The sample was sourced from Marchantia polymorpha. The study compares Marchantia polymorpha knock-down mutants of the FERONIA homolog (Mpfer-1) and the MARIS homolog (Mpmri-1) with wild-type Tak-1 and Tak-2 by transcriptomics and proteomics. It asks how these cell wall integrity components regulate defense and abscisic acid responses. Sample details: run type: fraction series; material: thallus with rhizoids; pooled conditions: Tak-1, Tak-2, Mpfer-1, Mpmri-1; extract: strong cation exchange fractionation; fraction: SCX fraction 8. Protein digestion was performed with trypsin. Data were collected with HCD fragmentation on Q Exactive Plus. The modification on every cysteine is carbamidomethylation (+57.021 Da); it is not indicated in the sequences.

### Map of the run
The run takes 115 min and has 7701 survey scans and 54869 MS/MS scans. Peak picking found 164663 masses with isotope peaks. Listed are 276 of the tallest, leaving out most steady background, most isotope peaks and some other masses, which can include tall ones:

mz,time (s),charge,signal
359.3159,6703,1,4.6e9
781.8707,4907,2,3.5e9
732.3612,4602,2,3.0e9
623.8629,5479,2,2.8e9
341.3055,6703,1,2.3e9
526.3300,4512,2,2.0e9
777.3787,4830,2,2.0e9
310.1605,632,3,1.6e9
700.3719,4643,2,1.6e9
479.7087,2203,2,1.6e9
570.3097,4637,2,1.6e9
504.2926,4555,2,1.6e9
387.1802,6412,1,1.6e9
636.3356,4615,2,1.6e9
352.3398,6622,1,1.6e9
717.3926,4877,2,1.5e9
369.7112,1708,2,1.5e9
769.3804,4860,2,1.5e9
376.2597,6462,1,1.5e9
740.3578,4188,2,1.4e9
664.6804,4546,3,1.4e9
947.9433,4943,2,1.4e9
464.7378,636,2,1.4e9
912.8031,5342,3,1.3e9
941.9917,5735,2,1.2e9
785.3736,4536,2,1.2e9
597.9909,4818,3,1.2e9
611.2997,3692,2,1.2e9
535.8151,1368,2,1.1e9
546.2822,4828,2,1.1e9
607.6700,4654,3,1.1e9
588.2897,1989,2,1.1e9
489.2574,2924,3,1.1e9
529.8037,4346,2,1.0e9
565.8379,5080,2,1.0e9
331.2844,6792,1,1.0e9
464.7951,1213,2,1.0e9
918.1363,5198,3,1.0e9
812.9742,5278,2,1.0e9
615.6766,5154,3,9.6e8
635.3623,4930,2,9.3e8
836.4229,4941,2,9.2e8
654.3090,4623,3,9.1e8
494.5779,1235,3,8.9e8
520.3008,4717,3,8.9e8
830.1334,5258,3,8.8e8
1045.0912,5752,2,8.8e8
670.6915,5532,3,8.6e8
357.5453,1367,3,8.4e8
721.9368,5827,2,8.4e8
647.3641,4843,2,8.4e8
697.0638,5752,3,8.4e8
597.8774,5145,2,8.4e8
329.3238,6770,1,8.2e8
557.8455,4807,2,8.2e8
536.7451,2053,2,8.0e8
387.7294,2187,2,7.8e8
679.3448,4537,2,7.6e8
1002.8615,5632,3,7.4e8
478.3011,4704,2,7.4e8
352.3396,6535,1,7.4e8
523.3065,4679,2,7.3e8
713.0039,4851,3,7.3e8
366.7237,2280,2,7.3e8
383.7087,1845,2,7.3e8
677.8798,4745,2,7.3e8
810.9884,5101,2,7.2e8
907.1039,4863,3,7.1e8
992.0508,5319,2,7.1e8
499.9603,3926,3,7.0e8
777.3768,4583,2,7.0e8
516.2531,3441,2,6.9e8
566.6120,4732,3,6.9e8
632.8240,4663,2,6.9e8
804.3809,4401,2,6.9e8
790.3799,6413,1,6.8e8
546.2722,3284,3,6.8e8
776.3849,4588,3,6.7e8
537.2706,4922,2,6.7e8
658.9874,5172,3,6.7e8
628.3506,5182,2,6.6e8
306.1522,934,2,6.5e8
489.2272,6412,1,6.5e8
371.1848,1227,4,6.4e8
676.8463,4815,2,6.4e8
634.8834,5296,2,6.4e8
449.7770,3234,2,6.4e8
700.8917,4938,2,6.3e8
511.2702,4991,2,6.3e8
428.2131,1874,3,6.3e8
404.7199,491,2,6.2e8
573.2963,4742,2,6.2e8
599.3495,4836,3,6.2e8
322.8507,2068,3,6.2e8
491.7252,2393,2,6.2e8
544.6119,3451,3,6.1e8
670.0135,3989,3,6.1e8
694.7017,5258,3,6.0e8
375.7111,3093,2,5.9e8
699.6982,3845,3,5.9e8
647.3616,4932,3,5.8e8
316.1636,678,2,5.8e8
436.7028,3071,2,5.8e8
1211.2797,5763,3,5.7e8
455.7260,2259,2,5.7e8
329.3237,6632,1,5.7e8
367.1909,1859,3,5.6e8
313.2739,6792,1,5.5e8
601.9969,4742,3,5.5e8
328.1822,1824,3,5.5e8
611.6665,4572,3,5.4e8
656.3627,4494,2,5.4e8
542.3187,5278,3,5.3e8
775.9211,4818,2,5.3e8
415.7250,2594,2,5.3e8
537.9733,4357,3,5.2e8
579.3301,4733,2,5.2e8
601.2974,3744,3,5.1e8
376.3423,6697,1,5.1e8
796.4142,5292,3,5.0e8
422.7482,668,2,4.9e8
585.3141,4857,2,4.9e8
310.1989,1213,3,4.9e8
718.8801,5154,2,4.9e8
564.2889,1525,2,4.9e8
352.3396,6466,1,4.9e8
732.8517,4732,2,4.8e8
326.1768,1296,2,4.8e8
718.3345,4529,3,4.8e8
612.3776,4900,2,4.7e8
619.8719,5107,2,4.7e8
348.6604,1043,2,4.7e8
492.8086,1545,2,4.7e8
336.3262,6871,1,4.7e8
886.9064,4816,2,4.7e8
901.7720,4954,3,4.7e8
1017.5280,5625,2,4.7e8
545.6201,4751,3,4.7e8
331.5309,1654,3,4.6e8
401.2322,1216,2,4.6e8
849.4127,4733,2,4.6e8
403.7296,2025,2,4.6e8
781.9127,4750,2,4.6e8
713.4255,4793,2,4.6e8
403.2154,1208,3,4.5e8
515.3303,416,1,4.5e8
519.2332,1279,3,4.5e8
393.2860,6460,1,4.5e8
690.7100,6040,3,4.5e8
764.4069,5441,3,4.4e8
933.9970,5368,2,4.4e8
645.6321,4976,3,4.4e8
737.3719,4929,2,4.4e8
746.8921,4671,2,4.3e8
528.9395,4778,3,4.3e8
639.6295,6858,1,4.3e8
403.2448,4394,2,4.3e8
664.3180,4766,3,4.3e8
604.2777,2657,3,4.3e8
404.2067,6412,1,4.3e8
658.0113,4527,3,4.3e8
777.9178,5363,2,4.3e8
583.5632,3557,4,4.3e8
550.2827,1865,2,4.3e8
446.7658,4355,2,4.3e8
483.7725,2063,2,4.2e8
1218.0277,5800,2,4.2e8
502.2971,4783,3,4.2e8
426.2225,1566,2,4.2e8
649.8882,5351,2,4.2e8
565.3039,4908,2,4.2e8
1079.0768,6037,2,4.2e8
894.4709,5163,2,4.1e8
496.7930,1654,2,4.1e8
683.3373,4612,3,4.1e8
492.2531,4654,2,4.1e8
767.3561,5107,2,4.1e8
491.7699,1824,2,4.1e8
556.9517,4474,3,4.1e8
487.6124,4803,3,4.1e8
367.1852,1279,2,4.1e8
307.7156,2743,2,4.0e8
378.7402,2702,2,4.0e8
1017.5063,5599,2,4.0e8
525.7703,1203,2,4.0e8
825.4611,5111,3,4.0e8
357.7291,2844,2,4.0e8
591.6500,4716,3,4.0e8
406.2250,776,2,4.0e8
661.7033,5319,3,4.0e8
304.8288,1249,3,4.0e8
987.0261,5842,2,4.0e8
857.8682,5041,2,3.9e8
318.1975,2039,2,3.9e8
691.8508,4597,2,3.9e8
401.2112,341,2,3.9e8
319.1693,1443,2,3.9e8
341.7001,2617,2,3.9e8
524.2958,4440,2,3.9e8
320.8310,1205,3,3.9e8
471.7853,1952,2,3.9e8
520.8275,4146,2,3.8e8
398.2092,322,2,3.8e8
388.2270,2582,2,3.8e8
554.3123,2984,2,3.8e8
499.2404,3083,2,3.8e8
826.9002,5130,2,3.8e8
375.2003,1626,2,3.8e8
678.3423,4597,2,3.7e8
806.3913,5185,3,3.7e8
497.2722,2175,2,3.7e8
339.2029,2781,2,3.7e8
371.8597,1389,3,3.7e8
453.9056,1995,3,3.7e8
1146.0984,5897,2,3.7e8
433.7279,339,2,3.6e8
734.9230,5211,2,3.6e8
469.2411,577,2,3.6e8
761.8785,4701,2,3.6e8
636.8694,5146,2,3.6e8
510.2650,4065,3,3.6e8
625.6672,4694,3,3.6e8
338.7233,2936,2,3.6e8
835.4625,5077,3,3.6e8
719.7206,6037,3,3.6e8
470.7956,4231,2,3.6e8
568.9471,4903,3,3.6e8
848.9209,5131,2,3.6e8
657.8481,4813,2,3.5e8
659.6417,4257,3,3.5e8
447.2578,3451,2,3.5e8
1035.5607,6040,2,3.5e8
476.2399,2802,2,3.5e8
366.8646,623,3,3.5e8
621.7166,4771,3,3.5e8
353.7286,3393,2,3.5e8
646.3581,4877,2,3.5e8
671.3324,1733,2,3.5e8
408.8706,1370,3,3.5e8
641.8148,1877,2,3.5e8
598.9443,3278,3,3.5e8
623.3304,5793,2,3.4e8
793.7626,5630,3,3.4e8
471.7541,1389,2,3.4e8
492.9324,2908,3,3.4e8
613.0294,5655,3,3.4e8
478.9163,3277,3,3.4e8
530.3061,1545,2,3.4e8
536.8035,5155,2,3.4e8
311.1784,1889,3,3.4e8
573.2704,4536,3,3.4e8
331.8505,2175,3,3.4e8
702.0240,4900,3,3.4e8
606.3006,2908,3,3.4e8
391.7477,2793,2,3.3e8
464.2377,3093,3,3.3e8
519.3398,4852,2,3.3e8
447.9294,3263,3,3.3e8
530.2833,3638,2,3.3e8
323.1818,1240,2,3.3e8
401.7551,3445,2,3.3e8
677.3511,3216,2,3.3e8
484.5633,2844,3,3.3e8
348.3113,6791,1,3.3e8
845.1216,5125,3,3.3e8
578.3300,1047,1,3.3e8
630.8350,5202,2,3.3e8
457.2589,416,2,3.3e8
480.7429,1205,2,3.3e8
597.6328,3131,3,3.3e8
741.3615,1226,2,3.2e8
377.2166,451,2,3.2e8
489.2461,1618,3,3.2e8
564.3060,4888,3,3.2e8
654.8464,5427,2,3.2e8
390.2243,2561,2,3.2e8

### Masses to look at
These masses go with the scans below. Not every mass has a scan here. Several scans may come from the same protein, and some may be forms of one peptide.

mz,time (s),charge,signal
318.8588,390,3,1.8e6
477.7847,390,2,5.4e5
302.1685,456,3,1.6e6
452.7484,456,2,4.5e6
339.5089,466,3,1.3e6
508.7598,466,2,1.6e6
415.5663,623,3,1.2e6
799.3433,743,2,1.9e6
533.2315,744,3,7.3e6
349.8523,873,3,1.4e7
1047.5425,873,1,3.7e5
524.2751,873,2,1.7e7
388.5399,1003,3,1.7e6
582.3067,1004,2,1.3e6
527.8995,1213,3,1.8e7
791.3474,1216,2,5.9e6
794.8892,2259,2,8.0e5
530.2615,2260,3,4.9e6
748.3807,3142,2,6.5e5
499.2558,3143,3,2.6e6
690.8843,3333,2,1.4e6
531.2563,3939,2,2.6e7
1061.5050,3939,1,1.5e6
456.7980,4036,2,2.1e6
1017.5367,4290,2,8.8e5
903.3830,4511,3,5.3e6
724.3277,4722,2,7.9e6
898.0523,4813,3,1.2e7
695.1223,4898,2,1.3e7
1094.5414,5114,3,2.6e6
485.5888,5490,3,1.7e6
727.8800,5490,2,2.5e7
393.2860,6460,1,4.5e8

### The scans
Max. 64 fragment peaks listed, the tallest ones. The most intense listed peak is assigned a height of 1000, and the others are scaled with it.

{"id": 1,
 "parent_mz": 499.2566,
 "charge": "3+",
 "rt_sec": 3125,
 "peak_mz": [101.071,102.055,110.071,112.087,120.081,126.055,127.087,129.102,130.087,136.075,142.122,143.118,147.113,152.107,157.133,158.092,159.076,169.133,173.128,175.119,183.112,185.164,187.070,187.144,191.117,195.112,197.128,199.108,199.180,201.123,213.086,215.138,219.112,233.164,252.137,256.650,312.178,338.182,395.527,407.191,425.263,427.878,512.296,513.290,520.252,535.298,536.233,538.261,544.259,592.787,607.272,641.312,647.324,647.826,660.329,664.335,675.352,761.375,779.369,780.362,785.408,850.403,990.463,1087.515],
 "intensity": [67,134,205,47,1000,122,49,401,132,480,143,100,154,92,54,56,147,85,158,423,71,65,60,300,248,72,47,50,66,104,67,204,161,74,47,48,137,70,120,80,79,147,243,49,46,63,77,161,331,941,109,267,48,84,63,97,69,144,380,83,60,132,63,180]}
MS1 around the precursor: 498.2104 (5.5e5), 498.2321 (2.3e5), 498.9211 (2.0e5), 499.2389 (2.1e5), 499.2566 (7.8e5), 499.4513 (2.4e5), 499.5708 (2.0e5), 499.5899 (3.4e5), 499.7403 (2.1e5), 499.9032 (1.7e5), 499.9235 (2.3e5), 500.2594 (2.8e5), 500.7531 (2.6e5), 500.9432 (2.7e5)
Interpretation: LTPPPDEAYSLHR (prob. 0.99)
Source protein: ABC1 atypical kinase-like domain-containing protein (AXG93_500s1010, A0A176WT32)
Labelled peaks: 102.055 [imm(E)], 110.071 [imm(H)], 112.087 [imm(R-NH3)], 136.075 [imm(Y)], 158.092 [y1-NH3], 173.128 [int. SL-CO], 175.119 [y1], 183.112 [int. SL-H2O], 187.144 [a2], 195.112 [int. PP], 197.128 [b2-H2O], 199.108 [int. TP], 201.123 [int. SL], 213.086 [int. PD], 215.138 [b2], 256.650 [y4^2], 312.178 [y2], 338.182 [y5^2], 395.527 [y10^3], 407.191 [int. PPPD], 425.263 [y3], 427.878 [y11^3], 512.296 [y4], 536.233 [int. PPPDE], 544.259 [y9^2], 592.787 [y10^2], 607.272 [int. PPPDEA], 641.312 [y11^2], 675.352 [y5], 990.463 [y8], 1087.515 [y9]

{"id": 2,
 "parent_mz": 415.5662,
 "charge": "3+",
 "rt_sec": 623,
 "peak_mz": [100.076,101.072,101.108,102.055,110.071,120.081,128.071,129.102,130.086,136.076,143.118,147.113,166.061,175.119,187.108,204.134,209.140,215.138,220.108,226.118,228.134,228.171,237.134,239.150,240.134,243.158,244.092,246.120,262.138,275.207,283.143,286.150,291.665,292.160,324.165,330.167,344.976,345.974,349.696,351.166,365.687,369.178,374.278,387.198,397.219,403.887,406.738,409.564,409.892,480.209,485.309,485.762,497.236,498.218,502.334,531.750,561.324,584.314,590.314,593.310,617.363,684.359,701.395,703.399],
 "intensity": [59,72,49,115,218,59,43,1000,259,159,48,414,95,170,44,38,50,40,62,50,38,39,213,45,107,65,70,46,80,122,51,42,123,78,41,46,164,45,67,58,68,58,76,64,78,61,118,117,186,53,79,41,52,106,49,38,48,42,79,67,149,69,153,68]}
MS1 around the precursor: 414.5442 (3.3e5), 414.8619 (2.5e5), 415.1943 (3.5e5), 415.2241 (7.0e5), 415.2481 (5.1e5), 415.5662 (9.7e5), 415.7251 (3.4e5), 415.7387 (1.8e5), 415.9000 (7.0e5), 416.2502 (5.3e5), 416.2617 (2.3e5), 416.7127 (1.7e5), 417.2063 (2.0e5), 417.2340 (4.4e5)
Interpretation: QKEEIDQVKK (prob. 0.99)
Source protein: HMG box domain-containing protein (AXG93_312s1070, A0A176W6I5)
Labelled peaks: 101.072 [a1], 101.108 [imm(K)], 102.055 [imm(E)], 120.081 [b2-H2O^2], 129.102 [y1-H2O], 130.086 [y1-NH3], 147.113 [y1], 239.150 [b2-H2O], 240.134 [b2-NH3], 243.158 [y4-NH3^2], 275.207 [y2], 369.178 [b3-NH3], 374.278 [y3], 409.564 [p-H2O^3], 409.892 [p-NH3^3], 485.309 [y4-NH3], 485.762 [y8-H2O^2], 497.236 [b4-H2O], 498.218 [b4-NH3], 502.334 [y4], 617.363 [y5]

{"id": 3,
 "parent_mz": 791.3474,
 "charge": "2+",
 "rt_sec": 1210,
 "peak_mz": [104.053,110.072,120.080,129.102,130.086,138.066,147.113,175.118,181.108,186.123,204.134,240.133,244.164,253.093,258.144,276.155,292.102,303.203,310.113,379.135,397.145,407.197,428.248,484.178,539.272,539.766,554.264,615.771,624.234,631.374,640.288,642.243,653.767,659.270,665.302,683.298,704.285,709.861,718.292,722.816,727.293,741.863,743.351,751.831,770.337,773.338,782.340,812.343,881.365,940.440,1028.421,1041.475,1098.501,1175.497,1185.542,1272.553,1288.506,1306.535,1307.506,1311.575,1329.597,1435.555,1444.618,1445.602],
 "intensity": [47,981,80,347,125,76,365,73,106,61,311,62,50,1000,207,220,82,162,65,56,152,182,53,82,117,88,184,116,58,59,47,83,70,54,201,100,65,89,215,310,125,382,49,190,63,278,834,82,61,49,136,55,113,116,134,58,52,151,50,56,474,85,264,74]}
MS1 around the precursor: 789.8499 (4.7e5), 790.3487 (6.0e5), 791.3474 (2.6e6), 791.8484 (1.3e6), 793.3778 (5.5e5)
Interpretation: HDGSSGTKEEFMEK (prob. 0.99)
Source protein: 4-hydroxy-3-methylbut-2-enyl diphosphate reductase (AXG93_4874s1370, A0A176WHG2)
Labelled peaks: 104.053 [imm(M)], 110.072 [imm(H)], 120.080 [imm(F)], 129.102 [y1-H2O], 130.086 [y1-NH3], 147.113 [y1], 253.093 [b2], 258.144 [y2-H2O], 276.155 [y2], 292.102 [b3-H2O], 310.113 [b3], 379.135 [b4-H2O], 397.145 [b4], 407.197 [y3], 484.178 [b5], 554.264 [y4], 624.234 [b7-H2O], 642.243 [b7], 653.767 [b12^2], 665.302 [y12^2], 683.298 [y5], 718.292 [b13^2], 722.816 [y13^2], 770.337 [b8], 782.340 [p-H2O^2], 812.343 [y6], 881.365 [b9-H2O], 940.440 [y7], 1028.421 [b10], 1041.475 [y8], 1098.501 [y9], 1175.497 [b11], 1185.542 [y10], 1272.553 [y11], 1288.506 [b12-H2O], 1306.535 [b12], 1311.575 [y12-H2O], 1329.597 [y12], 1435.555 [b13], 1444.618 [y13]

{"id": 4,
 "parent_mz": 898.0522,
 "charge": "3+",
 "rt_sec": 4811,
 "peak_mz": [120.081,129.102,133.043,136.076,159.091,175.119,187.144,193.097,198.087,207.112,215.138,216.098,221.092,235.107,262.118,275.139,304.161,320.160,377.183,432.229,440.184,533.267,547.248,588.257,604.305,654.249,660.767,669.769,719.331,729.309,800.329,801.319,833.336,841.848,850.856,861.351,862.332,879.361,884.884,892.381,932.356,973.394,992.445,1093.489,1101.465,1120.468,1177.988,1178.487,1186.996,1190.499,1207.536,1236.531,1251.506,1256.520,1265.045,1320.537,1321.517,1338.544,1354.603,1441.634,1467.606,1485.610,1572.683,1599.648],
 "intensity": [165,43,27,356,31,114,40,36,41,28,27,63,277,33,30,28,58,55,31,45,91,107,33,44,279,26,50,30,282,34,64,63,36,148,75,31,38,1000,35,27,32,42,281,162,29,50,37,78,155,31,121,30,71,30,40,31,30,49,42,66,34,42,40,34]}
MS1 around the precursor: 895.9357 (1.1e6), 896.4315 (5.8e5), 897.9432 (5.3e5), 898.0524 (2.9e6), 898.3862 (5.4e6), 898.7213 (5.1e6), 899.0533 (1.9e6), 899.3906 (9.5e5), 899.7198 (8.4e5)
Interpretation: YGVGNTEDHFMSFNTICDATQER (prob. 0.99)
Source protein: 4-hydroxy-3-methylbut-2-enyl diphosphate reductase (AXG93_4874s1370, A0A176WHG2)
Labelled peaks: 120.081 [imm(F)], 133.043 [imm(C(cam))], 136.076 [imm(Y)], 175.119 [y1], 187.144 [int. TI-CO], 193.097 [a2], 198.087 [int. NT-H2O], 207.112 [int. SF-CO], 215.138 [int. TI], 216.098 [int. NT], 221.092 [b2], 235.107 [int. SF], 262.118 [int. FN], 304.161 [y2], 320.160 [b3], 377.183 [b4], 440.184 [y7^2], 533.267 [y4], 547.248 [y9^2], 604.305 [y5], 660.767 [b12-H2O^2], 669.769 [b12^2], 719.331 [y6], 800.329 [b14^2], 841.848 [b15-H2O^2], 850.856 [b15^2], 861.351 [y7-H2O], 862.332 [y7-NH3], 879.361 [y7], 892.381 [p-NH3^3], 973.394 [b9], 992.445 [y8], 1093.489 [y9], 1101.465 [y18^2], 1120.468 [b10], 1177.988 [y20-H2O^2], 1178.487 [y20-NH3^2], 1186.996 [y20^2], 1190.499 [y10-NH3], 1207.536 [y10], 1236.531 [y21^2], 1251.506 [b11], 1256.520 [y22-NH3^2], 1265.045 [y22^2], 1320.537 [b12-H2O], 1321.517 [b12-NH3], 1338.544 [b12], 1354.603 [y11], 1441.634 [y12], 1467.606 [b13-H2O], 1485.610 [b13], 1572.683 [y13], 1599.648 [b14]

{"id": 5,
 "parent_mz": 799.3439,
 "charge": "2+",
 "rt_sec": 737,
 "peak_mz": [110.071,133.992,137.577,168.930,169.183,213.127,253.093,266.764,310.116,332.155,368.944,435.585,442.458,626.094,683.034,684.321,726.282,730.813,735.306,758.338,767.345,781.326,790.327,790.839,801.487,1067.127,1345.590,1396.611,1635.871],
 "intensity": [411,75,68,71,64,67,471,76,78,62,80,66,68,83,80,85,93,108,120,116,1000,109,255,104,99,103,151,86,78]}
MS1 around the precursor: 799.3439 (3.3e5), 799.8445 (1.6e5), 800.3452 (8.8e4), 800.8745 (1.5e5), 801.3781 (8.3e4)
Compared with scan 3, the neutral mass is about 15.99 Da heavier. Shared peaks include that scan's b2 and b3. Moved by the same mass, divided by the ion's charge: that scan's y12 to 1345.590, y13^2 to 730.813.
Interpretation: HDGSSGTKEEFM(ox)EK (prob. 0.90)
Source protein: 4-hydroxy-3-methylbut-2-enyl diphosphate reductase (AXG93_4874s1370, A0A176WHG2)
Labelled peaks: 110.071 [imm(H)], 253.093 [b2], 310.116 [b3], 730.813 [y13^2], 767.345 [p-CH4SO^2], 1345.590 [y12], 1396.611 [y13-CH4SO]

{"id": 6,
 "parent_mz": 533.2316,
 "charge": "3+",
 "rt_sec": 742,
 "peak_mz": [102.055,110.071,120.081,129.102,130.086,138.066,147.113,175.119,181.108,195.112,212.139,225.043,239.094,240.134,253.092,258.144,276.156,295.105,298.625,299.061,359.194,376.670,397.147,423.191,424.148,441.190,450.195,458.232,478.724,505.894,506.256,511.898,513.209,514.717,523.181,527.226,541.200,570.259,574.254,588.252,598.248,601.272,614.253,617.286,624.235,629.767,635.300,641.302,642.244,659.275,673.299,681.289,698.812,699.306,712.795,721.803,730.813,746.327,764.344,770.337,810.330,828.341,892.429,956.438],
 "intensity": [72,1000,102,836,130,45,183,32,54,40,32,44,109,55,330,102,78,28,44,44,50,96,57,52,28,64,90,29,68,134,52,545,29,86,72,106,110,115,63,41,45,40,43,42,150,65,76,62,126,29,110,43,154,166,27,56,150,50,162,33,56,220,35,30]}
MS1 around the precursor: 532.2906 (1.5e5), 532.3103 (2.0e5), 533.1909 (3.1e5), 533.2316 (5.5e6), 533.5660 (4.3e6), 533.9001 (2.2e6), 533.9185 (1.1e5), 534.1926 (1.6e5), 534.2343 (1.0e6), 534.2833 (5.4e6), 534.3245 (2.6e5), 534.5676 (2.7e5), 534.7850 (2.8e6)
Relative to scan 3, this peptide measures about 15.99 Da heavier. Shared peaks include scan 3's b2, b4, b7, b8, y1 and y2. Moved by the same mass: that scan's y3 to 423.191, y4 to 570.259, y5 to 699.306, y6 to 828.341, y7 to 956.438.
Interpretation: HDGSSGTKEEFM(ox)EK (prob. 0.99)
Source protein: 4-hydroxy-3-methylbut-2-enyl diphosphate reductase (AXG93_4874s1370, A0A176WHG2)
Labelled peaks: 102.055 [imm(E)], 110.071 [imm(H)], 120.081 [imm(F)], 129.102 [y1-H2O], 130.086 [y1-NH3], 147.113 [y1], 253.092 [b2], 258.144 [y2-H2O], 276.156 [y2], 359.194 [y3-CH4SO], 376.670 [b8-H2O^2], 397.147 [b4], 423.191 [y3], 441.190 [b9-H2O^2], 450.195 [b9^2], 478.724 [y7^2], 511.898 [p-CH4SO^3], 514.717 [b10^2], 527.226 [p-H2O^3], 541.200 [b6], 570.259 [y4], 588.252 [b11^2], 601.272 [y10^2], 614.253 [a7], 624.235 [b7-H2O], 635.300 [y5-CH4SO], 641.302 [y12-CH4SO^2], 642.244 [b7], 673.299 [y12^2], 681.289 [y5-H2O], 698.812 [y13-CH4SO^2], 699.306 [y5], 721.803 [y13-H2O^2], 730.813 [y13^2], 764.344 [y6-CH4SO], 770.337 [b8], 810.330 [y6-H2O], 828.341 [y6], 956.438 [y7]

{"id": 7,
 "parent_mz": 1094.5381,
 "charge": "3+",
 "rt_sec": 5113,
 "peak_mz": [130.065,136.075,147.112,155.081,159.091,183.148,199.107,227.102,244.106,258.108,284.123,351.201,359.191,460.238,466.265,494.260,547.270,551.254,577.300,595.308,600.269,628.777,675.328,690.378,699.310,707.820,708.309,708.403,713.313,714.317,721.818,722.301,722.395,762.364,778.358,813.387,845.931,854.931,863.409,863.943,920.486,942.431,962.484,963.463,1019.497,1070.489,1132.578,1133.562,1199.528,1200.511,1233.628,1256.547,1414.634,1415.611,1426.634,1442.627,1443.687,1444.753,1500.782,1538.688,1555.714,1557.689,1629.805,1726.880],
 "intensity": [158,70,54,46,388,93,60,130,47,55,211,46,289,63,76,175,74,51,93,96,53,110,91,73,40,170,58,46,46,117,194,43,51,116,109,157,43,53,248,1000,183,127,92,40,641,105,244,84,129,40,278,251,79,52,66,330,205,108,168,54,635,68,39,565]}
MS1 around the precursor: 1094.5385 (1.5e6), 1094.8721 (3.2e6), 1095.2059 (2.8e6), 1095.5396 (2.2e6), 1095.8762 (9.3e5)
Interpretation: LNHGEYVEQEGWLPEGPITIGVTSGASTPDK (prob. 0.99)
Source protein: 4-hydroxy-3-methylbut-2-enyl diphosphate reductase (AXG93_4874s1370, A0A176WHG2)
Labelled peaks: 136.075 [imm(Y)], 147.112 [y1], 155.081 [int. GP], 159.091 [imm(W)], 199.107 [int. TP], 227.102 [int. PE], 244.106 [int. GW], 258.108 [int. EQ], 284.123 [int. PEG], 359.191 [y3], 460.238 [y4], 494.260 [int. PEGPI], 547.270 [y5], 551.254 [b5], 595.308 [int. PEGPIT], 600.269 [b10^2], 628.777 [b11^2], 675.328 [y7], 714.317 [b6], 721.818 [b12^2], 762.364 [y8], 778.358 [b13^2], 813.387 [b7], 854.931 [y18-H2O^2], 863.409 [y9], 863.943 [y18^2], 920.486 [y19^2], 942.431 [b8], 962.484 [y10], 1019.497 [y11], 1070.489 [b9], 1132.578 [y12], 1199.528 [b10], 1233.628 [y13], 1256.547 [b11], 1414.634 [a12], 1442.627 [b12], 1500.782 [y16], 1538.688 [b13-NH3], 1555.714 [b13], 1726.880 [y18]

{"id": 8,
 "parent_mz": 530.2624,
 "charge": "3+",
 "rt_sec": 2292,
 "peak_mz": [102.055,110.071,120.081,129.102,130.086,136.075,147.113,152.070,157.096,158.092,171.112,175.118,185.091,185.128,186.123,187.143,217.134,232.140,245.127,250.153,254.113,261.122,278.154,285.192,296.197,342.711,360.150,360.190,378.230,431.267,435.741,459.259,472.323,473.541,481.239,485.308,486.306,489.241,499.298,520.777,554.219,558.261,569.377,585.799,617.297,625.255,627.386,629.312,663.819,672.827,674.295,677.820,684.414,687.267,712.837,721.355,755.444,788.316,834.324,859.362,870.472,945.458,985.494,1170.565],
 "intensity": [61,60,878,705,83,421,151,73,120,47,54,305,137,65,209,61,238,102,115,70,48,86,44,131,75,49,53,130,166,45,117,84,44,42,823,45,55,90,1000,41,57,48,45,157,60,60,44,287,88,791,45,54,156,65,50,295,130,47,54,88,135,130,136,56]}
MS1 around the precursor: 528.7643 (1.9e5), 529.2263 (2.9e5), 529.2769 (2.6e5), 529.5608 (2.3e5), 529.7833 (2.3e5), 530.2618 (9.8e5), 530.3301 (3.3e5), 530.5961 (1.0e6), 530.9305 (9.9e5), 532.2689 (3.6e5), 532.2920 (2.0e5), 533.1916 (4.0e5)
Interpretation: FPSSNADDAGKPNIR (prob. 0.99)
Source protein: Chaperonin-like RbcX protein (AXG93_4360s1180, A0A176W1C3)
Labelled peaks: 120.081 [imm(F)], 157.096 [int. PS-CO], 158.092 [y1-NH3], 175.118 [y1], 185.091 [int. PS], 186.123 [int. GK], 217.134 [a2], 245.127 [b2], 250.153 [y4^2], 342.711 [y6^2], 360.150 [int. SSNA], 378.230 [y7^2], 435.741 [y8^2], 481.239 [y14^3], 499.298 [y4], 585.799 [y11^2], 627.386 [y5], 629.312 [y12^2], 663.819 [y13-H2O^2], 672.827 [y13^2], 684.414 [y6], 712.837 [y14-NH3^2], 721.355 [y14^2], 755.444 [y7], 834.324 [b8], 870.472 [y8], 985.494 [y9]

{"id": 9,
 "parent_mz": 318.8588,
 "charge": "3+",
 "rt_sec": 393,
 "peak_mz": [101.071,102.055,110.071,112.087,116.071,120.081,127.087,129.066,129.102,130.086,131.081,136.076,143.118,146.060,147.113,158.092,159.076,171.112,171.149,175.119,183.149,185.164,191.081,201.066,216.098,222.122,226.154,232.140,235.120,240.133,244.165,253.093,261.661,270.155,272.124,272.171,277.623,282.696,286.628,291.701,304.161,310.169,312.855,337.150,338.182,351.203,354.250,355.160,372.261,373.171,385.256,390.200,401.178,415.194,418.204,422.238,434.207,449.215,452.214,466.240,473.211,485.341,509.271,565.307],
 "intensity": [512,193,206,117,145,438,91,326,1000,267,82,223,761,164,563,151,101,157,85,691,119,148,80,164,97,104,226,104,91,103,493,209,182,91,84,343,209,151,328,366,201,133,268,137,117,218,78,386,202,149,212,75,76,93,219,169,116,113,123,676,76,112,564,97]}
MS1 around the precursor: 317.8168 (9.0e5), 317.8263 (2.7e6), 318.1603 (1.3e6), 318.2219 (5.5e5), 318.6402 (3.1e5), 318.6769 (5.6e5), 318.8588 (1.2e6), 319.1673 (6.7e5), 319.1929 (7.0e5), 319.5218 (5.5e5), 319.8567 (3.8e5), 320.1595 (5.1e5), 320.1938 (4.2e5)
Interpretation: EKDPLKPK (prob. 0.95)
Source protein: HMG box domain-containing protein (AXG93_312s1070, A0A176W6I5)
Labelled peaks: 102.055 [a1], 129.102 [y1-H2O], 130.086 [y1-NH3], 147.113 [y1], 226.154 [y2-H2O], 240.133 [b2-H2O], 244.165 [y2], 291.701 [y5^2], 312.855 [p-H2O^3], 354.250 [y3-H2O], 355.160 [b3-H2O], 372.261 [y3], 373.171 [b3], 452.214 [b4-H2O], 485.341 [y4]

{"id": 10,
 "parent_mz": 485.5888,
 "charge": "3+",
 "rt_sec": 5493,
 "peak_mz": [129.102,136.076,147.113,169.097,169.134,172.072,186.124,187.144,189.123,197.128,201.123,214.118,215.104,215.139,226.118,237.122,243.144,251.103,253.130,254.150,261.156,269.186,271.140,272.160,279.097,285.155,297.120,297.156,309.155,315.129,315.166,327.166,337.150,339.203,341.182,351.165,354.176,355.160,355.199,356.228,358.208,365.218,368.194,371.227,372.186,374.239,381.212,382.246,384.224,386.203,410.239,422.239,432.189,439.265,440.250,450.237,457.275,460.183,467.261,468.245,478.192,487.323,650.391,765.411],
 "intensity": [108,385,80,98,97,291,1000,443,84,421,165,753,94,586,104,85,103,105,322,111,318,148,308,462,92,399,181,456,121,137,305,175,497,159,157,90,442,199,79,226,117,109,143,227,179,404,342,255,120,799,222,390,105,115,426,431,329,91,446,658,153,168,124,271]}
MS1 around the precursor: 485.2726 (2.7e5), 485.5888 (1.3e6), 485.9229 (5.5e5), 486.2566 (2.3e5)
Interpretation: EANYLVDYILGGK (prob. 0.90)
Source protein: 4-hydroxy-3-methylbut-2-enyl diphosphate reductase (AXG93_4874s1370, A0A176WHG2)
Labelled peaks: 129.102 [y1-H2O], 136.076 [imm(Y)], 147.113 [y1], 186.124 [y2-H2O], 243.144 [y3-H2O], 261.156 [y3], 297.120 [b3-H2O], 315.129 [b3], 356.228 [y4-H2O], 374.239 [y4], 460.183 [b4-H2O], 478.192 [b4], 487.323 [y5], 650.391 [y6], 765.411 [y7]

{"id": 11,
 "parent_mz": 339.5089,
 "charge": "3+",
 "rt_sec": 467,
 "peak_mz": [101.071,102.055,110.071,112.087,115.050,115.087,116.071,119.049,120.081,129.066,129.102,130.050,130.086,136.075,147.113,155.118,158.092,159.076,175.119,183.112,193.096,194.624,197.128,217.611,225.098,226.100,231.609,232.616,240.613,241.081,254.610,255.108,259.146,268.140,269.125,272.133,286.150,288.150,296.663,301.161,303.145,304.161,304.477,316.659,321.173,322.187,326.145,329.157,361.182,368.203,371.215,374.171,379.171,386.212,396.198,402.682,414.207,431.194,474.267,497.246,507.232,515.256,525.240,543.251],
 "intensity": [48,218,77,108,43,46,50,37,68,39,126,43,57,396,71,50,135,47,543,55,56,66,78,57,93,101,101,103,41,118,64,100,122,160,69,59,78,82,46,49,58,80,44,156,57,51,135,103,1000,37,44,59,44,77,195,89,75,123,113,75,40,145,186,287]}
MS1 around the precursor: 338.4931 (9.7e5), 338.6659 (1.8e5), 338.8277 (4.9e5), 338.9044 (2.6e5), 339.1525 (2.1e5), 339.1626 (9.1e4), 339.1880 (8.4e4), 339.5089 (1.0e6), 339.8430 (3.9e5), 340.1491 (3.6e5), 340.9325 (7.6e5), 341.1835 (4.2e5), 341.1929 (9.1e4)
Interpretation: ERQELGER (prob. 0.99)
Source protein: Chaperonin-like RbcX protein (AXG93_4360s1180, A0A176W1C3)
Labelled peaks: 101.071 [imm(Q)], 102.055 [a1], 112.087 [imm(R-NH3)], 158.092 [y1-NH3], 175.119 [y1], 268.140 [b2-H2O], 269.125 [b2-NH3], 286.150 [b2], 304.161 [y2], 361.182 [y3], 386.212 [a3], 396.198 [b3-H2O], 414.207 [b3], 474.267 [y4], 515.256 [a4], 525.240 [b4-H2O], 543.251 [b4]

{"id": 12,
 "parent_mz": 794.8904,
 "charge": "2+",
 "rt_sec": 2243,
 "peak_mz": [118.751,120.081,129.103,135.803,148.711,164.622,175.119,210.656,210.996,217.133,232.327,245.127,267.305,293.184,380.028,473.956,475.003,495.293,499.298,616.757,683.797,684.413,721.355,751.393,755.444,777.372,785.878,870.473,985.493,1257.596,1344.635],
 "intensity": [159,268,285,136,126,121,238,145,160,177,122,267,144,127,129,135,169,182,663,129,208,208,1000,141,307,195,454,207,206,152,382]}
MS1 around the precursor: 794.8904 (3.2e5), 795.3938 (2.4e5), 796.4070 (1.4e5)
Same neutral mass as scan 8, in a different charge state. Recurring here: that scan's b2, y1, y4, y6, y7, y8, y9 and y14^2.
Interpretation: FPSSNADDAGKPNIR (prob. 0.99)
Source protein: Chaperonin-like RbcX protein (AXG93_4360s1180, A0A176W1C3)
Labelled peaks: 120.081 [imm(F)], 175.119 [y1], 217.133 [a2], 245.127 [b2], 499.298 [y4], 684.413 [y6], 721.355 [y14^2], 755.444 [y7], 785.878 [p-H2O^2], 870.473 [y8], 985.493 [y9], 1257.596 [y12], 1344.635 [y13]

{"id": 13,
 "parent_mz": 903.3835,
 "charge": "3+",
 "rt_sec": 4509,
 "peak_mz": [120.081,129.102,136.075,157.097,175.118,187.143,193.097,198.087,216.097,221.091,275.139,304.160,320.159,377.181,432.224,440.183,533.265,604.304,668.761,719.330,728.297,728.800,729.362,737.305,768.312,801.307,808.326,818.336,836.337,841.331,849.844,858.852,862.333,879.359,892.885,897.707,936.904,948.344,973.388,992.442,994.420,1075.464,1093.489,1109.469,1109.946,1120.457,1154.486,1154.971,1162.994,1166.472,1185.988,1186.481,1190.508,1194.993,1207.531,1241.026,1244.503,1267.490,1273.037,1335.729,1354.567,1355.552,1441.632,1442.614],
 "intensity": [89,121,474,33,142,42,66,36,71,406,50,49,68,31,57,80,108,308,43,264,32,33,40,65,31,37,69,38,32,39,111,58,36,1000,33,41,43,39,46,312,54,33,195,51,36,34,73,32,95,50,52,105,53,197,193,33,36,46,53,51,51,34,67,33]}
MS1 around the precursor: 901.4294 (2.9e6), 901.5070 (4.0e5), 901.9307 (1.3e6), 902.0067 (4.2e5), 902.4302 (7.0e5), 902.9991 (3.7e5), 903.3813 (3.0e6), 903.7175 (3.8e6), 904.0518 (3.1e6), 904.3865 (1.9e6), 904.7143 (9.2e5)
Against scan 4, this peptide measures about 15.99 Da heavier. The peaks in common include that scan's y5, y6, y7, y7^2, y8, y9, y10 and y12. Shifted by that mass, divided by the ion's charge: scan 4's b11 to 1267.490, b14^2 to 808.326, b15^2 to 858.852, y18^2 to 1109.469, y20^2 to 1194.993.
Interpretation: YGVGNTEDHFM(ox)SFNTICDATQER (prob. 0.99)
Source protein: 4-hydroxy-3-methylbut-2-enyl diphosphate reductase (AXG93_4874s1370, A0A176WHG2)
Labelled peaks: 120.081 [imm(F)], 129.102 [int. GV-CO], 136.075 [imm(Y)], 157.097 [int. GV], 175.118 [y1], 193.097 [a2], 198.087 [int. NT-H2O], 216.097 [int. NT], 221.091 [b2], 304.160 [y2], 320.159 [b3], 377.181 [b4], 432.224 [y3], 440.183 [y7^2], 533.265 [y4], 604.304 [y5], 668.761 [b12-H2O^2], 719.330 [y6], 808.326 [b14^2], 818.336 [b8-H2O], 836.337 [b8], 849.844 [b15-H2O^2], 858.852 [b15^2], 862.333 [y7-NH3], 879.359 [y7], 897.707 [p-NH3^3], 936.904 [y15^2], 973.388 [b9], 992.442 [y8], 994.420 [y16^2], 1093.489 [y9], 1109.469 [y18^2], 1120.457 [b10], 1162.994 [y20-CH4SO^2], 1166.472 [y19^2], 1185.988 [y20-H2O^2], 1186.481 [y20-NH3^2], 1190.508 [y10-NH3], 1194.993 [y20^2], 1207.531 [y10], 1267.490 [b11], 1273.037 [y22^2], 1354.567 [p^2], 1441.632 [y12]

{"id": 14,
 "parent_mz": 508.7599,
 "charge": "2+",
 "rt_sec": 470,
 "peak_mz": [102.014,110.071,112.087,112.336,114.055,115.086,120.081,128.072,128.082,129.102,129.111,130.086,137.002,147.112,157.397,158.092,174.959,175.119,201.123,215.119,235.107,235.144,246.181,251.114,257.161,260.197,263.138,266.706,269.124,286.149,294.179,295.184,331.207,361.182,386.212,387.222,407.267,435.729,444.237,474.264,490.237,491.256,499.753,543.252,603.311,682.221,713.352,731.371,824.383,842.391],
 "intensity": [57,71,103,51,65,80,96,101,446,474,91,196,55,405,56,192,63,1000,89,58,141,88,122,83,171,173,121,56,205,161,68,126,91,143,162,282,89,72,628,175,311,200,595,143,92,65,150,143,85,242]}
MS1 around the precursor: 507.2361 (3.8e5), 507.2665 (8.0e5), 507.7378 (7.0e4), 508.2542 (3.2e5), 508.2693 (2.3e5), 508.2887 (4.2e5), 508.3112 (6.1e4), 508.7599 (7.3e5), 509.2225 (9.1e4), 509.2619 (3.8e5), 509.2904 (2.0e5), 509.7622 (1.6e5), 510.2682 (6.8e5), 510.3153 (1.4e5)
Same neutral mass as scan 11, in a different charge state and at about the same time. Shared peaks include that scan's b2, b4, y1, y3 and y4.
Interpretation: ERQELGER (prob. 0.99)
Source protein: Chaperonin-like RbcX protein (AXG93_4360s1180, A0A176W1C3)
Labelled peaks: 112.087 [imm(R-NH3)], 158.092 [y1-NH3], 175.119 [y1], 269.124 [b2-NH3], 286.149 [b2], 361.182 [y3], 386.212 [a3], 435.729 [y7-NH3^2], 444.237 [y7^2], 474.264 [y4], 499.753 [p-H2O^2], 543.252 [b4], 603.311 [y5], 713.352 [b6], 731.371 [y6], 824.383 [b7-H2O], 842.391 [b7]

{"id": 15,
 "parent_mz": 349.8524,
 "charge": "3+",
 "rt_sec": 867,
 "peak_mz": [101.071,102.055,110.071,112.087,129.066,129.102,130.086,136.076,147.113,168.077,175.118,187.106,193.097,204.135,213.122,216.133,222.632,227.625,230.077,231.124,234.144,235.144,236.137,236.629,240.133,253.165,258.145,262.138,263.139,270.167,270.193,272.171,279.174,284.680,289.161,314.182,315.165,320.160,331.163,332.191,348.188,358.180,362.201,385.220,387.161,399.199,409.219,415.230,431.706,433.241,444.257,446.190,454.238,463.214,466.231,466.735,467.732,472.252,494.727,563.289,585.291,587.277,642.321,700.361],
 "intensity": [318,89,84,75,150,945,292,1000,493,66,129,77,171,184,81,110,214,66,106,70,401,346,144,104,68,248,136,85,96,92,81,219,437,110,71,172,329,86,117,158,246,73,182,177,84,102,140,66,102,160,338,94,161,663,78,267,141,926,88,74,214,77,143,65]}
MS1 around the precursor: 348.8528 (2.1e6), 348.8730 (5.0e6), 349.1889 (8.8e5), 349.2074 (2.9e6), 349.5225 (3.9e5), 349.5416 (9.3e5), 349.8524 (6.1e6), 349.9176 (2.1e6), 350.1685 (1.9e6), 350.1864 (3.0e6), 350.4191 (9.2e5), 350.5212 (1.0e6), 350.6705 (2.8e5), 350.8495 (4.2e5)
Interpretation: IRDSLDNSK (prob. 0.99)
Source protein: Tyrosinase copper-binding domain-containing protein (Mp_6g19040, A0AAF6BTN5)
Labelled peaks: 112.087 [imm(R-NH3)], 129.102 [y1-H2O], 130.086 [y1-NH3], 147.113 [y1], 216.133 [y2-H2O], 227.625 [b4-H2O^2], 234.144 [y2], 236.629 [b4^2], 253.165 [b2-NH3], 270.193 [b2], 331.163 [y3-NH3], 348.188 [y3], 385.220 [b3], 444.257 [a4], 446.190 [y4-NH3], 454.238 [b4-H2O], 463.214 [y4], 467.732 [y8^2], 472.252 [b4], 700.361 [b6]

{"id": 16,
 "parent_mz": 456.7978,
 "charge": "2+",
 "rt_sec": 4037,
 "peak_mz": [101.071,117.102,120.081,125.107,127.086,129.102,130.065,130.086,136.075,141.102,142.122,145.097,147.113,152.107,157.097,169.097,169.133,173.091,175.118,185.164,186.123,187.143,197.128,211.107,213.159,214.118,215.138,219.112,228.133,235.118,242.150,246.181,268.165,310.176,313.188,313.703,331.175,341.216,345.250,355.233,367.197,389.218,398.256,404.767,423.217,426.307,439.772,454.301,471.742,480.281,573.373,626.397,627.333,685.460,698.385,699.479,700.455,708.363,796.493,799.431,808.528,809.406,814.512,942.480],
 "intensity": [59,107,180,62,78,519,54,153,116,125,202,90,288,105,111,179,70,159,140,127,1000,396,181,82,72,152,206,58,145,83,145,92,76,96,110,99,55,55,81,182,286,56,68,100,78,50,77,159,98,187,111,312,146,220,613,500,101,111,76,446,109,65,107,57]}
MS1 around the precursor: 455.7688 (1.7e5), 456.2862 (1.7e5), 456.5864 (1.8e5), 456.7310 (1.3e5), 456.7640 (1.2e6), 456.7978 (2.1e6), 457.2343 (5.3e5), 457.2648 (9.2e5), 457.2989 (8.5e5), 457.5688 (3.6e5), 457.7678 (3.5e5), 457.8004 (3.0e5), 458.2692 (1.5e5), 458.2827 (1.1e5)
Interpretation: VQALQLLK (prob. 0.85)
Source protein: HMG box domain-containing protein (AXG93_312s1070, A0A176W6I5)
Labelled peaks: 101.071 [imm(Q)], 129.102 [y1-H2O], 130.086 [y1-NH3], 147.113 [y1], 211.107 [b2-NH3], 228.133 [b2], 685.460 [y6], 796.493 [y7-NH3]
Another precursor seems to contribute: LTAFLGYK [z=2] - 215.138 [b2], 310.176 [y2], 367.197 [y3], 480.281 [y4], 698.385 [y6], 799.431 [y7]

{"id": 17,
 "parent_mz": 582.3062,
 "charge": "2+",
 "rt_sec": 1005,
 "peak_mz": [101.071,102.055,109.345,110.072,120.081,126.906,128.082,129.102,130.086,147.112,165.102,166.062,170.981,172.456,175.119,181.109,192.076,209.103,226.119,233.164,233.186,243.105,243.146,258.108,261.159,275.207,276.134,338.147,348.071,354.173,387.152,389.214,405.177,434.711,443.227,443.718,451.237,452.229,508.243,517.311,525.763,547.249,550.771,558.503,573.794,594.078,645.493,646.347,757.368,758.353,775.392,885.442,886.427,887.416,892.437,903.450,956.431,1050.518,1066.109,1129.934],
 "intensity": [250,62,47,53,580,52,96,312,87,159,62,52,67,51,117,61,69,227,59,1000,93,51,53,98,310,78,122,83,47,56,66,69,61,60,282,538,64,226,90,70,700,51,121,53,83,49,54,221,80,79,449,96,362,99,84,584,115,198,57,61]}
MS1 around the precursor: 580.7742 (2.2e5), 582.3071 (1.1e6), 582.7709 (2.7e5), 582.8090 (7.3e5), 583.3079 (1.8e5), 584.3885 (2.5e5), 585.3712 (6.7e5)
Interpretation: LFQEEQNKK (prob. 0.99)
Source protein: HMG box domain-containing protein (AXG93_312s1070, A0A176W6I5)
Labelled peaks: 101.071 [imm(Q)], 102.055 [imm(E)], 120.081 [imm(F)], 129.102 [y1-H2O], 130.086 [y1-NH3], 147.112 [y1], 233.164 [a2], 243.146 [b2-H2O], 258.108 [int. QE], 261.159 [b2], 275.207 [y2], 276.134 [int. FQ], 387.152 [int. QEE], 389.214 [b3], 405.177 [int. FQE], 443.227 [y7-H2O^2], 443.718 [y7-NH3^2], 452.229 [y7^2], 517.311 [y4], 525.763 [y8^2], 573.794 [p-NH3^2], 646.347 [y5], 775.392 [y6], 885.442 [y7-H2O], 886.427 [y7-NH3], 903.450 [y7], 1050.518 [y8]

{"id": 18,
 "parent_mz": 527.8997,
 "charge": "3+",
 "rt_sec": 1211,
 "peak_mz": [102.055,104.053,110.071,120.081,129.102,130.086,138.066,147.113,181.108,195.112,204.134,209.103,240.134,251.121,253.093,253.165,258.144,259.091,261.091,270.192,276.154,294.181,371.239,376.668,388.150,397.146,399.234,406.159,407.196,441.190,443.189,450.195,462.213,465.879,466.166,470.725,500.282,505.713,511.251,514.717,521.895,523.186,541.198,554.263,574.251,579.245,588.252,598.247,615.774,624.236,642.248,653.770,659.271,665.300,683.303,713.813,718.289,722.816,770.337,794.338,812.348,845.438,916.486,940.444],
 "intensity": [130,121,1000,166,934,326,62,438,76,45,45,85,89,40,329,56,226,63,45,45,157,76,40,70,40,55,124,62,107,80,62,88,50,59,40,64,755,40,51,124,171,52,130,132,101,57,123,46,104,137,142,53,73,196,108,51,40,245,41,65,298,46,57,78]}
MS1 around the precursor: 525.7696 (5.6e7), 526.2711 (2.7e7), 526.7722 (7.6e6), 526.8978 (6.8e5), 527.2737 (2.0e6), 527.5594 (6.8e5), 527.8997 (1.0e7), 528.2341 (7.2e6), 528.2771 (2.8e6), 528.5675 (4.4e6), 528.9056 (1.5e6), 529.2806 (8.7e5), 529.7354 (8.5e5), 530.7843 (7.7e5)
Same neutral mass as scan 3, at another charge and at about the same time. Recurring here: that scan's y2, y3, y4, y5, y6, y7, y12^2 and y13^2.
Interpretation: HDGSSGTKEEFMEK (prob. 0.99)
Source protein: 4-hydroxy-3-methylbut-2-enyl diphosphate reductase (AXG93_4874s1370, A0A176WHG2)
Labelled peaks: 102.055 [imm(E)], 104.053 [imm(M)], 110.071 [imm(H)], 120.081 [imm(F)], 129.102 [y1-H2O], 130.086 [y1-NH3], 147.113 [y1], 253.093 [b2], 258.144 [y2-H2O], 259.091 [int. EE], 261.091 [int. ME], 276.154 [y2], 376.668 [b8-H2O^2], 388.150 [int. EEF-H2O], 397.146 [b4], 406.159 [int. EEF], 407.196 [y3], 441.190 [b9-H2O^2], 450.195 [b9^2], 462.213 [y7-NH3^2], 466.166 [b5-H2O], 470.725 [y7^2], 505.713 [b10-H2O^2], 514.717 [b10^2], 521.895 [p-H2O^3], 523.186 [b6-H2O], 541.198 [b6], 554.263 [y4], 579.245 [b11-H2O^2], 588.252 [b11^2], 624.236 [b7-H2O], 642.248 [b7], 653.770 [b12^2], 665.300 [y12^2], 683.303 [y5], 713.813 [y13-H2O^2], 718.289 [b13^2], 722.816 [y13^2], 770.337 [b8], 794.338 [y6-H2O], 812.348 [y6], 940.444 [y7]

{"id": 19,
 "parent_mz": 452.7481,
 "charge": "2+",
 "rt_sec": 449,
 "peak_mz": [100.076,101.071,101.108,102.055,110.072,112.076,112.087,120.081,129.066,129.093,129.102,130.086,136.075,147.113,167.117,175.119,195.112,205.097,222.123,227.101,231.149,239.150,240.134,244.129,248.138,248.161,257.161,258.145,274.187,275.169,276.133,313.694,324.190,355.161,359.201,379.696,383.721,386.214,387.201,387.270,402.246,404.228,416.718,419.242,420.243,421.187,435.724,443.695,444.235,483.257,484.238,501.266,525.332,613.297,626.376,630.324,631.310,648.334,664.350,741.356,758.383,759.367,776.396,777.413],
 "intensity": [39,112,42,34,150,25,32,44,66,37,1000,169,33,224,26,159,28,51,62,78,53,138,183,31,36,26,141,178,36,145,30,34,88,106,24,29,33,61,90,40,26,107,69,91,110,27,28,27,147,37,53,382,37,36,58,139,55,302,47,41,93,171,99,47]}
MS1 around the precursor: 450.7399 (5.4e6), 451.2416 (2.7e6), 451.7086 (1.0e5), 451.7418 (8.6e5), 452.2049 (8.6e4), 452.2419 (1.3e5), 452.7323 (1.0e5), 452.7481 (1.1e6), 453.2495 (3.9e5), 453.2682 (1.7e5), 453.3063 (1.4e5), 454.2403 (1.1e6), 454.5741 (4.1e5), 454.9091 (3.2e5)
Interpretation: KQFPEQK (prob. 0.99)
Source protein: 4-hydroxy-3-methylbut-2-enyl diphosphate reductase (AXG93_4874s1370, A0A176WHG2)
Labelled peaks: 101.071 [imm(Q)], 101.108 [a1], 102.055 [imm(E)], 120.081 [imm(F)], 129.102 [y1-H2O], 130.086 [y1-NH3], 147.113 [y1], 227.101 [int. PE], 239.150 [b2-H2O], 240.134 [b2-NH3], 248.138 [int. QF-CO], 257.161 [b2], 258.145 [y2-NH3], 275.169 [y2], 276.133 [int. QF], 355.161 [int. PEQ], 379.696 [b6^2], 386.214 [b3-H2O], 387.201 [b3-NH3], 404.228 [b3], 444.235 [p-NH3^2], 483.257 [y4-H2O], 484.238 [y4-NH3], 501.266 [y4], 613.297 [b5-NH3], 630.324 [b5], 631.310 [y5-NH3], 648.334 [y5], 741.356 [b6-NH3], 758.383 [b6], 759.367 [y6-NH3], 776.396 [y6]

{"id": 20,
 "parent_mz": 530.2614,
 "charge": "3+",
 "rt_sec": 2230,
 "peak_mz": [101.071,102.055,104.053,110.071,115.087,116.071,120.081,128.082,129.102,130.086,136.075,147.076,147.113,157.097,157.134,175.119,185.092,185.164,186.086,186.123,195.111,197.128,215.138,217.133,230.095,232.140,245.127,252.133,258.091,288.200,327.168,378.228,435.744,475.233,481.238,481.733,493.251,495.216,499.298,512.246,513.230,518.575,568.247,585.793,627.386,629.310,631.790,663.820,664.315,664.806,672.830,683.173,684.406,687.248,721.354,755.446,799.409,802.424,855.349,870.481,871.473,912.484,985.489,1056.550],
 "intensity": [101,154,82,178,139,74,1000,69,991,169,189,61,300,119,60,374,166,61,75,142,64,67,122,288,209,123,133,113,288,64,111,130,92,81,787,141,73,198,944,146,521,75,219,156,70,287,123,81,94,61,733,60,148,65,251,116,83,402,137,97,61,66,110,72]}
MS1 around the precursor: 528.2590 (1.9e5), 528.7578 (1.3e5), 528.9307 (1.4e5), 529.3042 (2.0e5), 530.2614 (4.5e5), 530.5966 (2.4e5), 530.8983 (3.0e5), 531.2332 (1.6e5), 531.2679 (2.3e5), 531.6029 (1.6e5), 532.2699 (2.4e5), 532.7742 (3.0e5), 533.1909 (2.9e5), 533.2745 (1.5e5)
The same precursor as scan 8. Shared peaks include that scan's y8, y8^2, y9, y11^2, y12^2, y13^2, y14^2 and y14^3.
Interpretation: FPSSNADDAGKPNIR (prob. 0.99)
Source protein: Chaperonin-like RbcX protein (AXG93_4360s1180, A0A176W1C3)
Labelled peaks: 120.081 [imm(F)], 157.097 [int. PS-CO], 175.119 [y1], 185.092 [int. PS], 186.086 [int. NA], 186.123 [int. GK], 217.133 [a2], 245.127 [b2], 288.200 [y2], 378.228 [y7^2], 435.744 [y8^2], 481.238 [y14^3], 493.251 [y9^2], 499.298 [y4], 585.793 [y11^2], 627.386 [y5], 629.310 [y12^2], 663.820 [y13-H2O^2], 664.315 [y13-NH3^2], 672.830 [y13^2], 684.406 [y6], 721.354 [y14^2], 755.446 [y7], 870.481 [y8], 985.489 [y9], 1056.550 [y10]

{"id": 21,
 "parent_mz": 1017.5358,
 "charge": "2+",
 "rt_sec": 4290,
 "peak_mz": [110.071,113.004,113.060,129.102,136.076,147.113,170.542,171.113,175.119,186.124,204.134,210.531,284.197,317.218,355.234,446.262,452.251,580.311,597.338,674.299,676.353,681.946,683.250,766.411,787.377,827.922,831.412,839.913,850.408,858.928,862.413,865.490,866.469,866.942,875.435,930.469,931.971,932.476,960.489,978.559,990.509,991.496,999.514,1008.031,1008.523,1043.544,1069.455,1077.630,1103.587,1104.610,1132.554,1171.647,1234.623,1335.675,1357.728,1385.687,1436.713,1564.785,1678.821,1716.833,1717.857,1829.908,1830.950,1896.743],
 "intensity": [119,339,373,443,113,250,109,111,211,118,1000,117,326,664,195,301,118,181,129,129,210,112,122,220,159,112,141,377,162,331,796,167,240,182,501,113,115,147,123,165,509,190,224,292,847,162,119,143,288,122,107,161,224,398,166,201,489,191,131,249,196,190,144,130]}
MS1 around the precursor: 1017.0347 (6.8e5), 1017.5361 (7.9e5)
Interpretation: LGIANQTTMLKGETEEIGK via the M+1 peak (prob. 0.99)
Source protein: 4-hydroxy-3-methylbut-2-enyl diphosphate reductase (AXG93_4874s1370, A0A176WHG2)
Labelled peaks: 129.102 [y1-H2O], 147.113 [y1], 171.113 [b2], 186.124 [y2-H2O], 204.134 [y2], 284.197 [b3], 317.218 [y3], 355.234 [b4], 446.262 [y4], 452.251 [b5-NH3], 580.311 [b6-NH3], 597.338 [b6], 676.353 [y6], 787.377 [y7-H2O], 831.412 [y15-NH3^2], 839.913 [y15^2], 850.408 [b16-NH3^2], 858.928 [b16^2], 862.413 [y8], 875.435 [y16^2], 930.469 [b9], 931.971 [y17^2], 932.476 [y17^2 isotope], 960.489 [y18^2], 990.509 [y9], 1008.031 [p-H2O^2], 1008.523 [p-NH3^2], 1043.544 [b10], 1103.587 [y10], 1171.647 [b11], 1234.623 [y11], 1335.675 [y12], 1357.728 [b13], 1436.713 [y13], 1564.785 [y14], 1678.821 [y15], 1716.833 [b16], 1829.908 [b17]

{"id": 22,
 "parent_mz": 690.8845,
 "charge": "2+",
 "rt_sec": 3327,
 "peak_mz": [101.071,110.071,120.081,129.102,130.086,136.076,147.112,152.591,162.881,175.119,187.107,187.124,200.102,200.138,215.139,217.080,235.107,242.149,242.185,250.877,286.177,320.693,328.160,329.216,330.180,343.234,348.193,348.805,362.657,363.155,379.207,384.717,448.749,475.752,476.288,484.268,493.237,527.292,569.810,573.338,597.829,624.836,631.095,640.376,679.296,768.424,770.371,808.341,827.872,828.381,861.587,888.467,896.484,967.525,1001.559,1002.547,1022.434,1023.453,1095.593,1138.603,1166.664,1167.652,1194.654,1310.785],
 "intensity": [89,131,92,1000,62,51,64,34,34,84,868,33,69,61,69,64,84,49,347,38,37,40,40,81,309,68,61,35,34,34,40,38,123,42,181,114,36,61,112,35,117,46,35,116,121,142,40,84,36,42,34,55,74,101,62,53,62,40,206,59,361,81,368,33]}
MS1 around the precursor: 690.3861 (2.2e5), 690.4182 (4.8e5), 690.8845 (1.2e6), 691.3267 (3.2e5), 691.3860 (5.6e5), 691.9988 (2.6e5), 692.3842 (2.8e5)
Interpretation: REQILQQAQVPA (prob. 0.98)
Source protein: 4-hydroxy-3-methylbut-2-enyl diphosphate reductase (AXG93_4874s1370, A0A176WHG2)
Labelled peaks: 101.071 [imm(Q)], 187.107 [y2], 286.177 [y3], 328.160 [int. QQA], 384.717 [b6^2], 448.749 [b7^2], 475.752 [b8-NH3^2], 484.268 [b8^2], 527.292 [b4], 597.829 [b10^2], 640.376 [b5], 768.424 [b6], 896.484 [b7], 967.525 [b8], 1095.593 [b9], 1166.664 [a10], 1194.654 [b10]
Another precursor seems to contribute: SEAKDEIFKDVEGEGSSSR [z=3] - 175.119 [y1], 217.080 [b2], 493.237 [y5], 679.296 [y7], 808.341 [y8], 1022.434 [y10]

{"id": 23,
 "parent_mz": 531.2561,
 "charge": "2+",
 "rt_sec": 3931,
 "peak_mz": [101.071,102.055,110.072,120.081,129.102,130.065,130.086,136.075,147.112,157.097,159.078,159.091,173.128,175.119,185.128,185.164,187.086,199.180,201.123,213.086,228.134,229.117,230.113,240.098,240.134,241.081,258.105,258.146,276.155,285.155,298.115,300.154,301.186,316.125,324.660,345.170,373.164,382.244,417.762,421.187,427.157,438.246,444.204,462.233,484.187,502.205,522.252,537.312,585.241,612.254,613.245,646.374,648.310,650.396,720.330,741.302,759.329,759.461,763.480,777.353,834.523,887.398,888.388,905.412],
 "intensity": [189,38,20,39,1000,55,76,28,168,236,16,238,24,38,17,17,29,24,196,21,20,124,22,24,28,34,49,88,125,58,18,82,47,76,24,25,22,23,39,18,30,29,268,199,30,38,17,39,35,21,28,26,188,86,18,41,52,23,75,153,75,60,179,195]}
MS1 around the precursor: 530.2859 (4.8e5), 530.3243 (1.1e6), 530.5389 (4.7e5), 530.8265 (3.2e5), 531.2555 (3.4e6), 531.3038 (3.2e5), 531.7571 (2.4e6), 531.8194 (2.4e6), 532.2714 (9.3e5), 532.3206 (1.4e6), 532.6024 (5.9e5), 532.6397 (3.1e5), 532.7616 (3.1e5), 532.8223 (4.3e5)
Interpretation: GVQEWWEK (prob. 0.99)
Source protein: Cyanobacterial aminoacyl-tRNA synthetase CAAD domain-containing protein (AXG93_2752s2140, A0A176VTX5)
Labelled peaks: 101.071 [imm(Q)], 102.055 [imm(E)], 129.102 [a2], 130.086 [y1-NH3], 147.112 [y1], 157.097 [b2], 159.091 [imm(W)], 228.134 [int. VQ], 258.146 [y2-H2O], 276.155 [y2], 285.155 [b3], 298.115 [int. EW-H2O], 316.125 [int. EW], 324.660 [y4^2], 345.170 [int. WW-CO], 373.164 [int. WW], 444.204 [y6-H2O^2], 462.233 [y3], 502.205 [int. EWW], 522.252 [p-H2O^2], 648.310 [y4], 777.353 [y5], 887.398 [y6-H2O], 888.388 [y6-NH3], 905.412 [y6]
Another precursor seems to contribute: DLAILVHGPK [z=2] - 229.117 [b2], 300.154 [b3], 301.186 [y3], 438.246 [y4], 537.312 [y5], 650.396 [y6], 763.480 [y7], 834.523 [y8]

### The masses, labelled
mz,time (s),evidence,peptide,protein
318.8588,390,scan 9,EKDPLKPK,HMG box domain-containing protein (A0A176W6I5)
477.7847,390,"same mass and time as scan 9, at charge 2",EKDPLKPK,HMG box domain-containing protein (A0A176W6I5)
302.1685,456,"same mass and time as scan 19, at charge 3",KQFPEQK,4-hydroxy-3-methylbut-2-enyl diphosphate reductase (A0A176WHG2)
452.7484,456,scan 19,KQFPEQK,4-hydroxy-3-methylbut-2-enyl diphosphate reductase (A0A176WHG2)
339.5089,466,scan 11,ERQELGER,Chaperonin-like RbcX protein (A0A176W1C3)
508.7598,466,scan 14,ERQELGER,Chaperonin-like RbcX protein (A0A176W1C3)
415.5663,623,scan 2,QKEEIDQVKK,HMG box domain-containing protein (A0A176W6I5)
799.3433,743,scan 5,HDGSSGTKEEFM(ox)EK,4-hydroxy-3-methylbut-2-enyl diphosphate reductase (A0A176WHG2)
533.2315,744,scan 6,HDGSSGTKEEFM(ox)EK,4-hydroxy-3-methylbut-2-enyl diphosphate reductase (A0A176WHG2)
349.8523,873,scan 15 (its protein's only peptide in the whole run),IRDSLDNSK,Tyrosinase copper-binding domain-containing protein (A0AAF6BTN5) (rests on one peptide)
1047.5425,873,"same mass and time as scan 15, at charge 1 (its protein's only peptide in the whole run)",IRDSLDNSK,Tyrosinase copper-binding domain-containing protein (A0AAF6BTN5) (rests on one peptide)
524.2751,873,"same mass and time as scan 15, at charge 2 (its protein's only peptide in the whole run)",IRDSLDNSK,Tyrosinase copper-binding domain-containing protein (A0AAF6BTN5) (rests on one peptide)
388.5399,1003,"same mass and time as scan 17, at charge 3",LFQEEQNKK,HMG box domain-containing protein (A0A176W6I5)
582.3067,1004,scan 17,LFQEEQNKK,HMG box domain-containing protein (A0A176W6I5)
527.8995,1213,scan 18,HDGSSGTKEEFMEK,4-hydroxy-3-methylbut-2-enyl diphosphate reductase (A0A176WHG2)
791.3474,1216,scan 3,HDGSSGTKEEFMEK,4-hydroxy-3-methylbut-2-enyl diphosphate reductase (A0A176WHG2)
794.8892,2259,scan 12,FPSSNADDAGKPNIR,Chaperonin-like RbcX protein (A0A176W1C3)
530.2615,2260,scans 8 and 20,FPSSNADDAGKPNIR,Chaperonin-like RbcX protein (A0A176W1C3)
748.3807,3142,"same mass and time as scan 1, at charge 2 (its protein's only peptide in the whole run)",LTPPPDEAYSLHR,ABC1 atypical kinase-like domain-containing protein (A0A176WT32) (rests on one peptide)
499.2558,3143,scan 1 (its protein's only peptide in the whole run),LTPPPDEAYSLHR,ABC1 atypical kinase-like domain-containing protein (A0A176WT32) (rests on one peptide)
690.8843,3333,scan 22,REQILQQAQVPA,4-hydroxy-3-methylbut-2-enyl diphosphate reductase (A0A176WHG2)
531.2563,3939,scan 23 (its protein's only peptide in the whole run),GVQEWWEK,Cyanobacterial aminoacyl-tRNA synthetase CAAD domain-containing protein (A0A176VTX5) (rests on one peptide)
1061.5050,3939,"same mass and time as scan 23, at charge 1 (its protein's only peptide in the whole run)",GVQEWWEK,Cyanobacterial aminoacyl-tRNA synthetase CAAD domain-containing protein (A0A176VTX5) (rests on one peptide)
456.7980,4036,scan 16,VQALQLLK,HMG box domain-containing protein (A0A176W6I5)
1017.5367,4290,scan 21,LGIANQTTMLKGETEEIGK via the M+1 peak,4-hydroxy-3-methylbut-2-enyl diphosphate reductase (A0A176WHG2)
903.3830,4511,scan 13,YGVGNTEDHFM(ox)SFNTICDATQER,4-hydroxy-3-methylbut-2-enyl diphosphate reductase (A0A176WHG2)
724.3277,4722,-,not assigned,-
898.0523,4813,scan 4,YGVGNTEDHFMSFNTICDATQER,4-hydroxy-3-methylbut-2-enyl diphosphate reductase (A0A176WHG2)
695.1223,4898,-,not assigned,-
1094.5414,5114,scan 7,LNHGEYVEQEGWLPEGPITIGVTSGASTPDK,4-hydroxy-3-methylbut-2-enyl diphosphate reductase (A0A176WHG2)
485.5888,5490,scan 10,EANYLVDYILGGK,4-hydroxy-3-methylbut-2-enyl diphosphate reductase (A0A176WHG2)
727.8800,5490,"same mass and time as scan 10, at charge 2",EANYLVDYILGGK,4-hydroxy-3-methylbut-2-enyl diphosphate reductase (A0A176WHG2)
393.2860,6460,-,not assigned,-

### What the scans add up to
- Scans 2, 9, 16 and 17: 4 peptides of HMG box domain-containing protein (AXG93_312s1070, A0A176W6I5). These scans cover residues 215-223, 249-256 and 344-361 of its 459 residues.
- Scans 3, 4, 5, 6, 7, 10, 13, 18, 19, 21 and 22: 7 peptides of 4-hydroxy-3-methylbut-2-enyl diphosphate reductase (AXG93_4874s1370, A0A176WHG2). These scans cover residues 152-158, 277-303, 321-339, 349-371, 430-460 and 474-485 of its 485 residues.
- Scans 8, 11, 12, 14 and 20: 2 peptides of Chaperonin-like RbcX protein (AXG93_4360s1180, A0A176W1C3). These scans cover residues 156-163 and 206-220 of its 220 residues.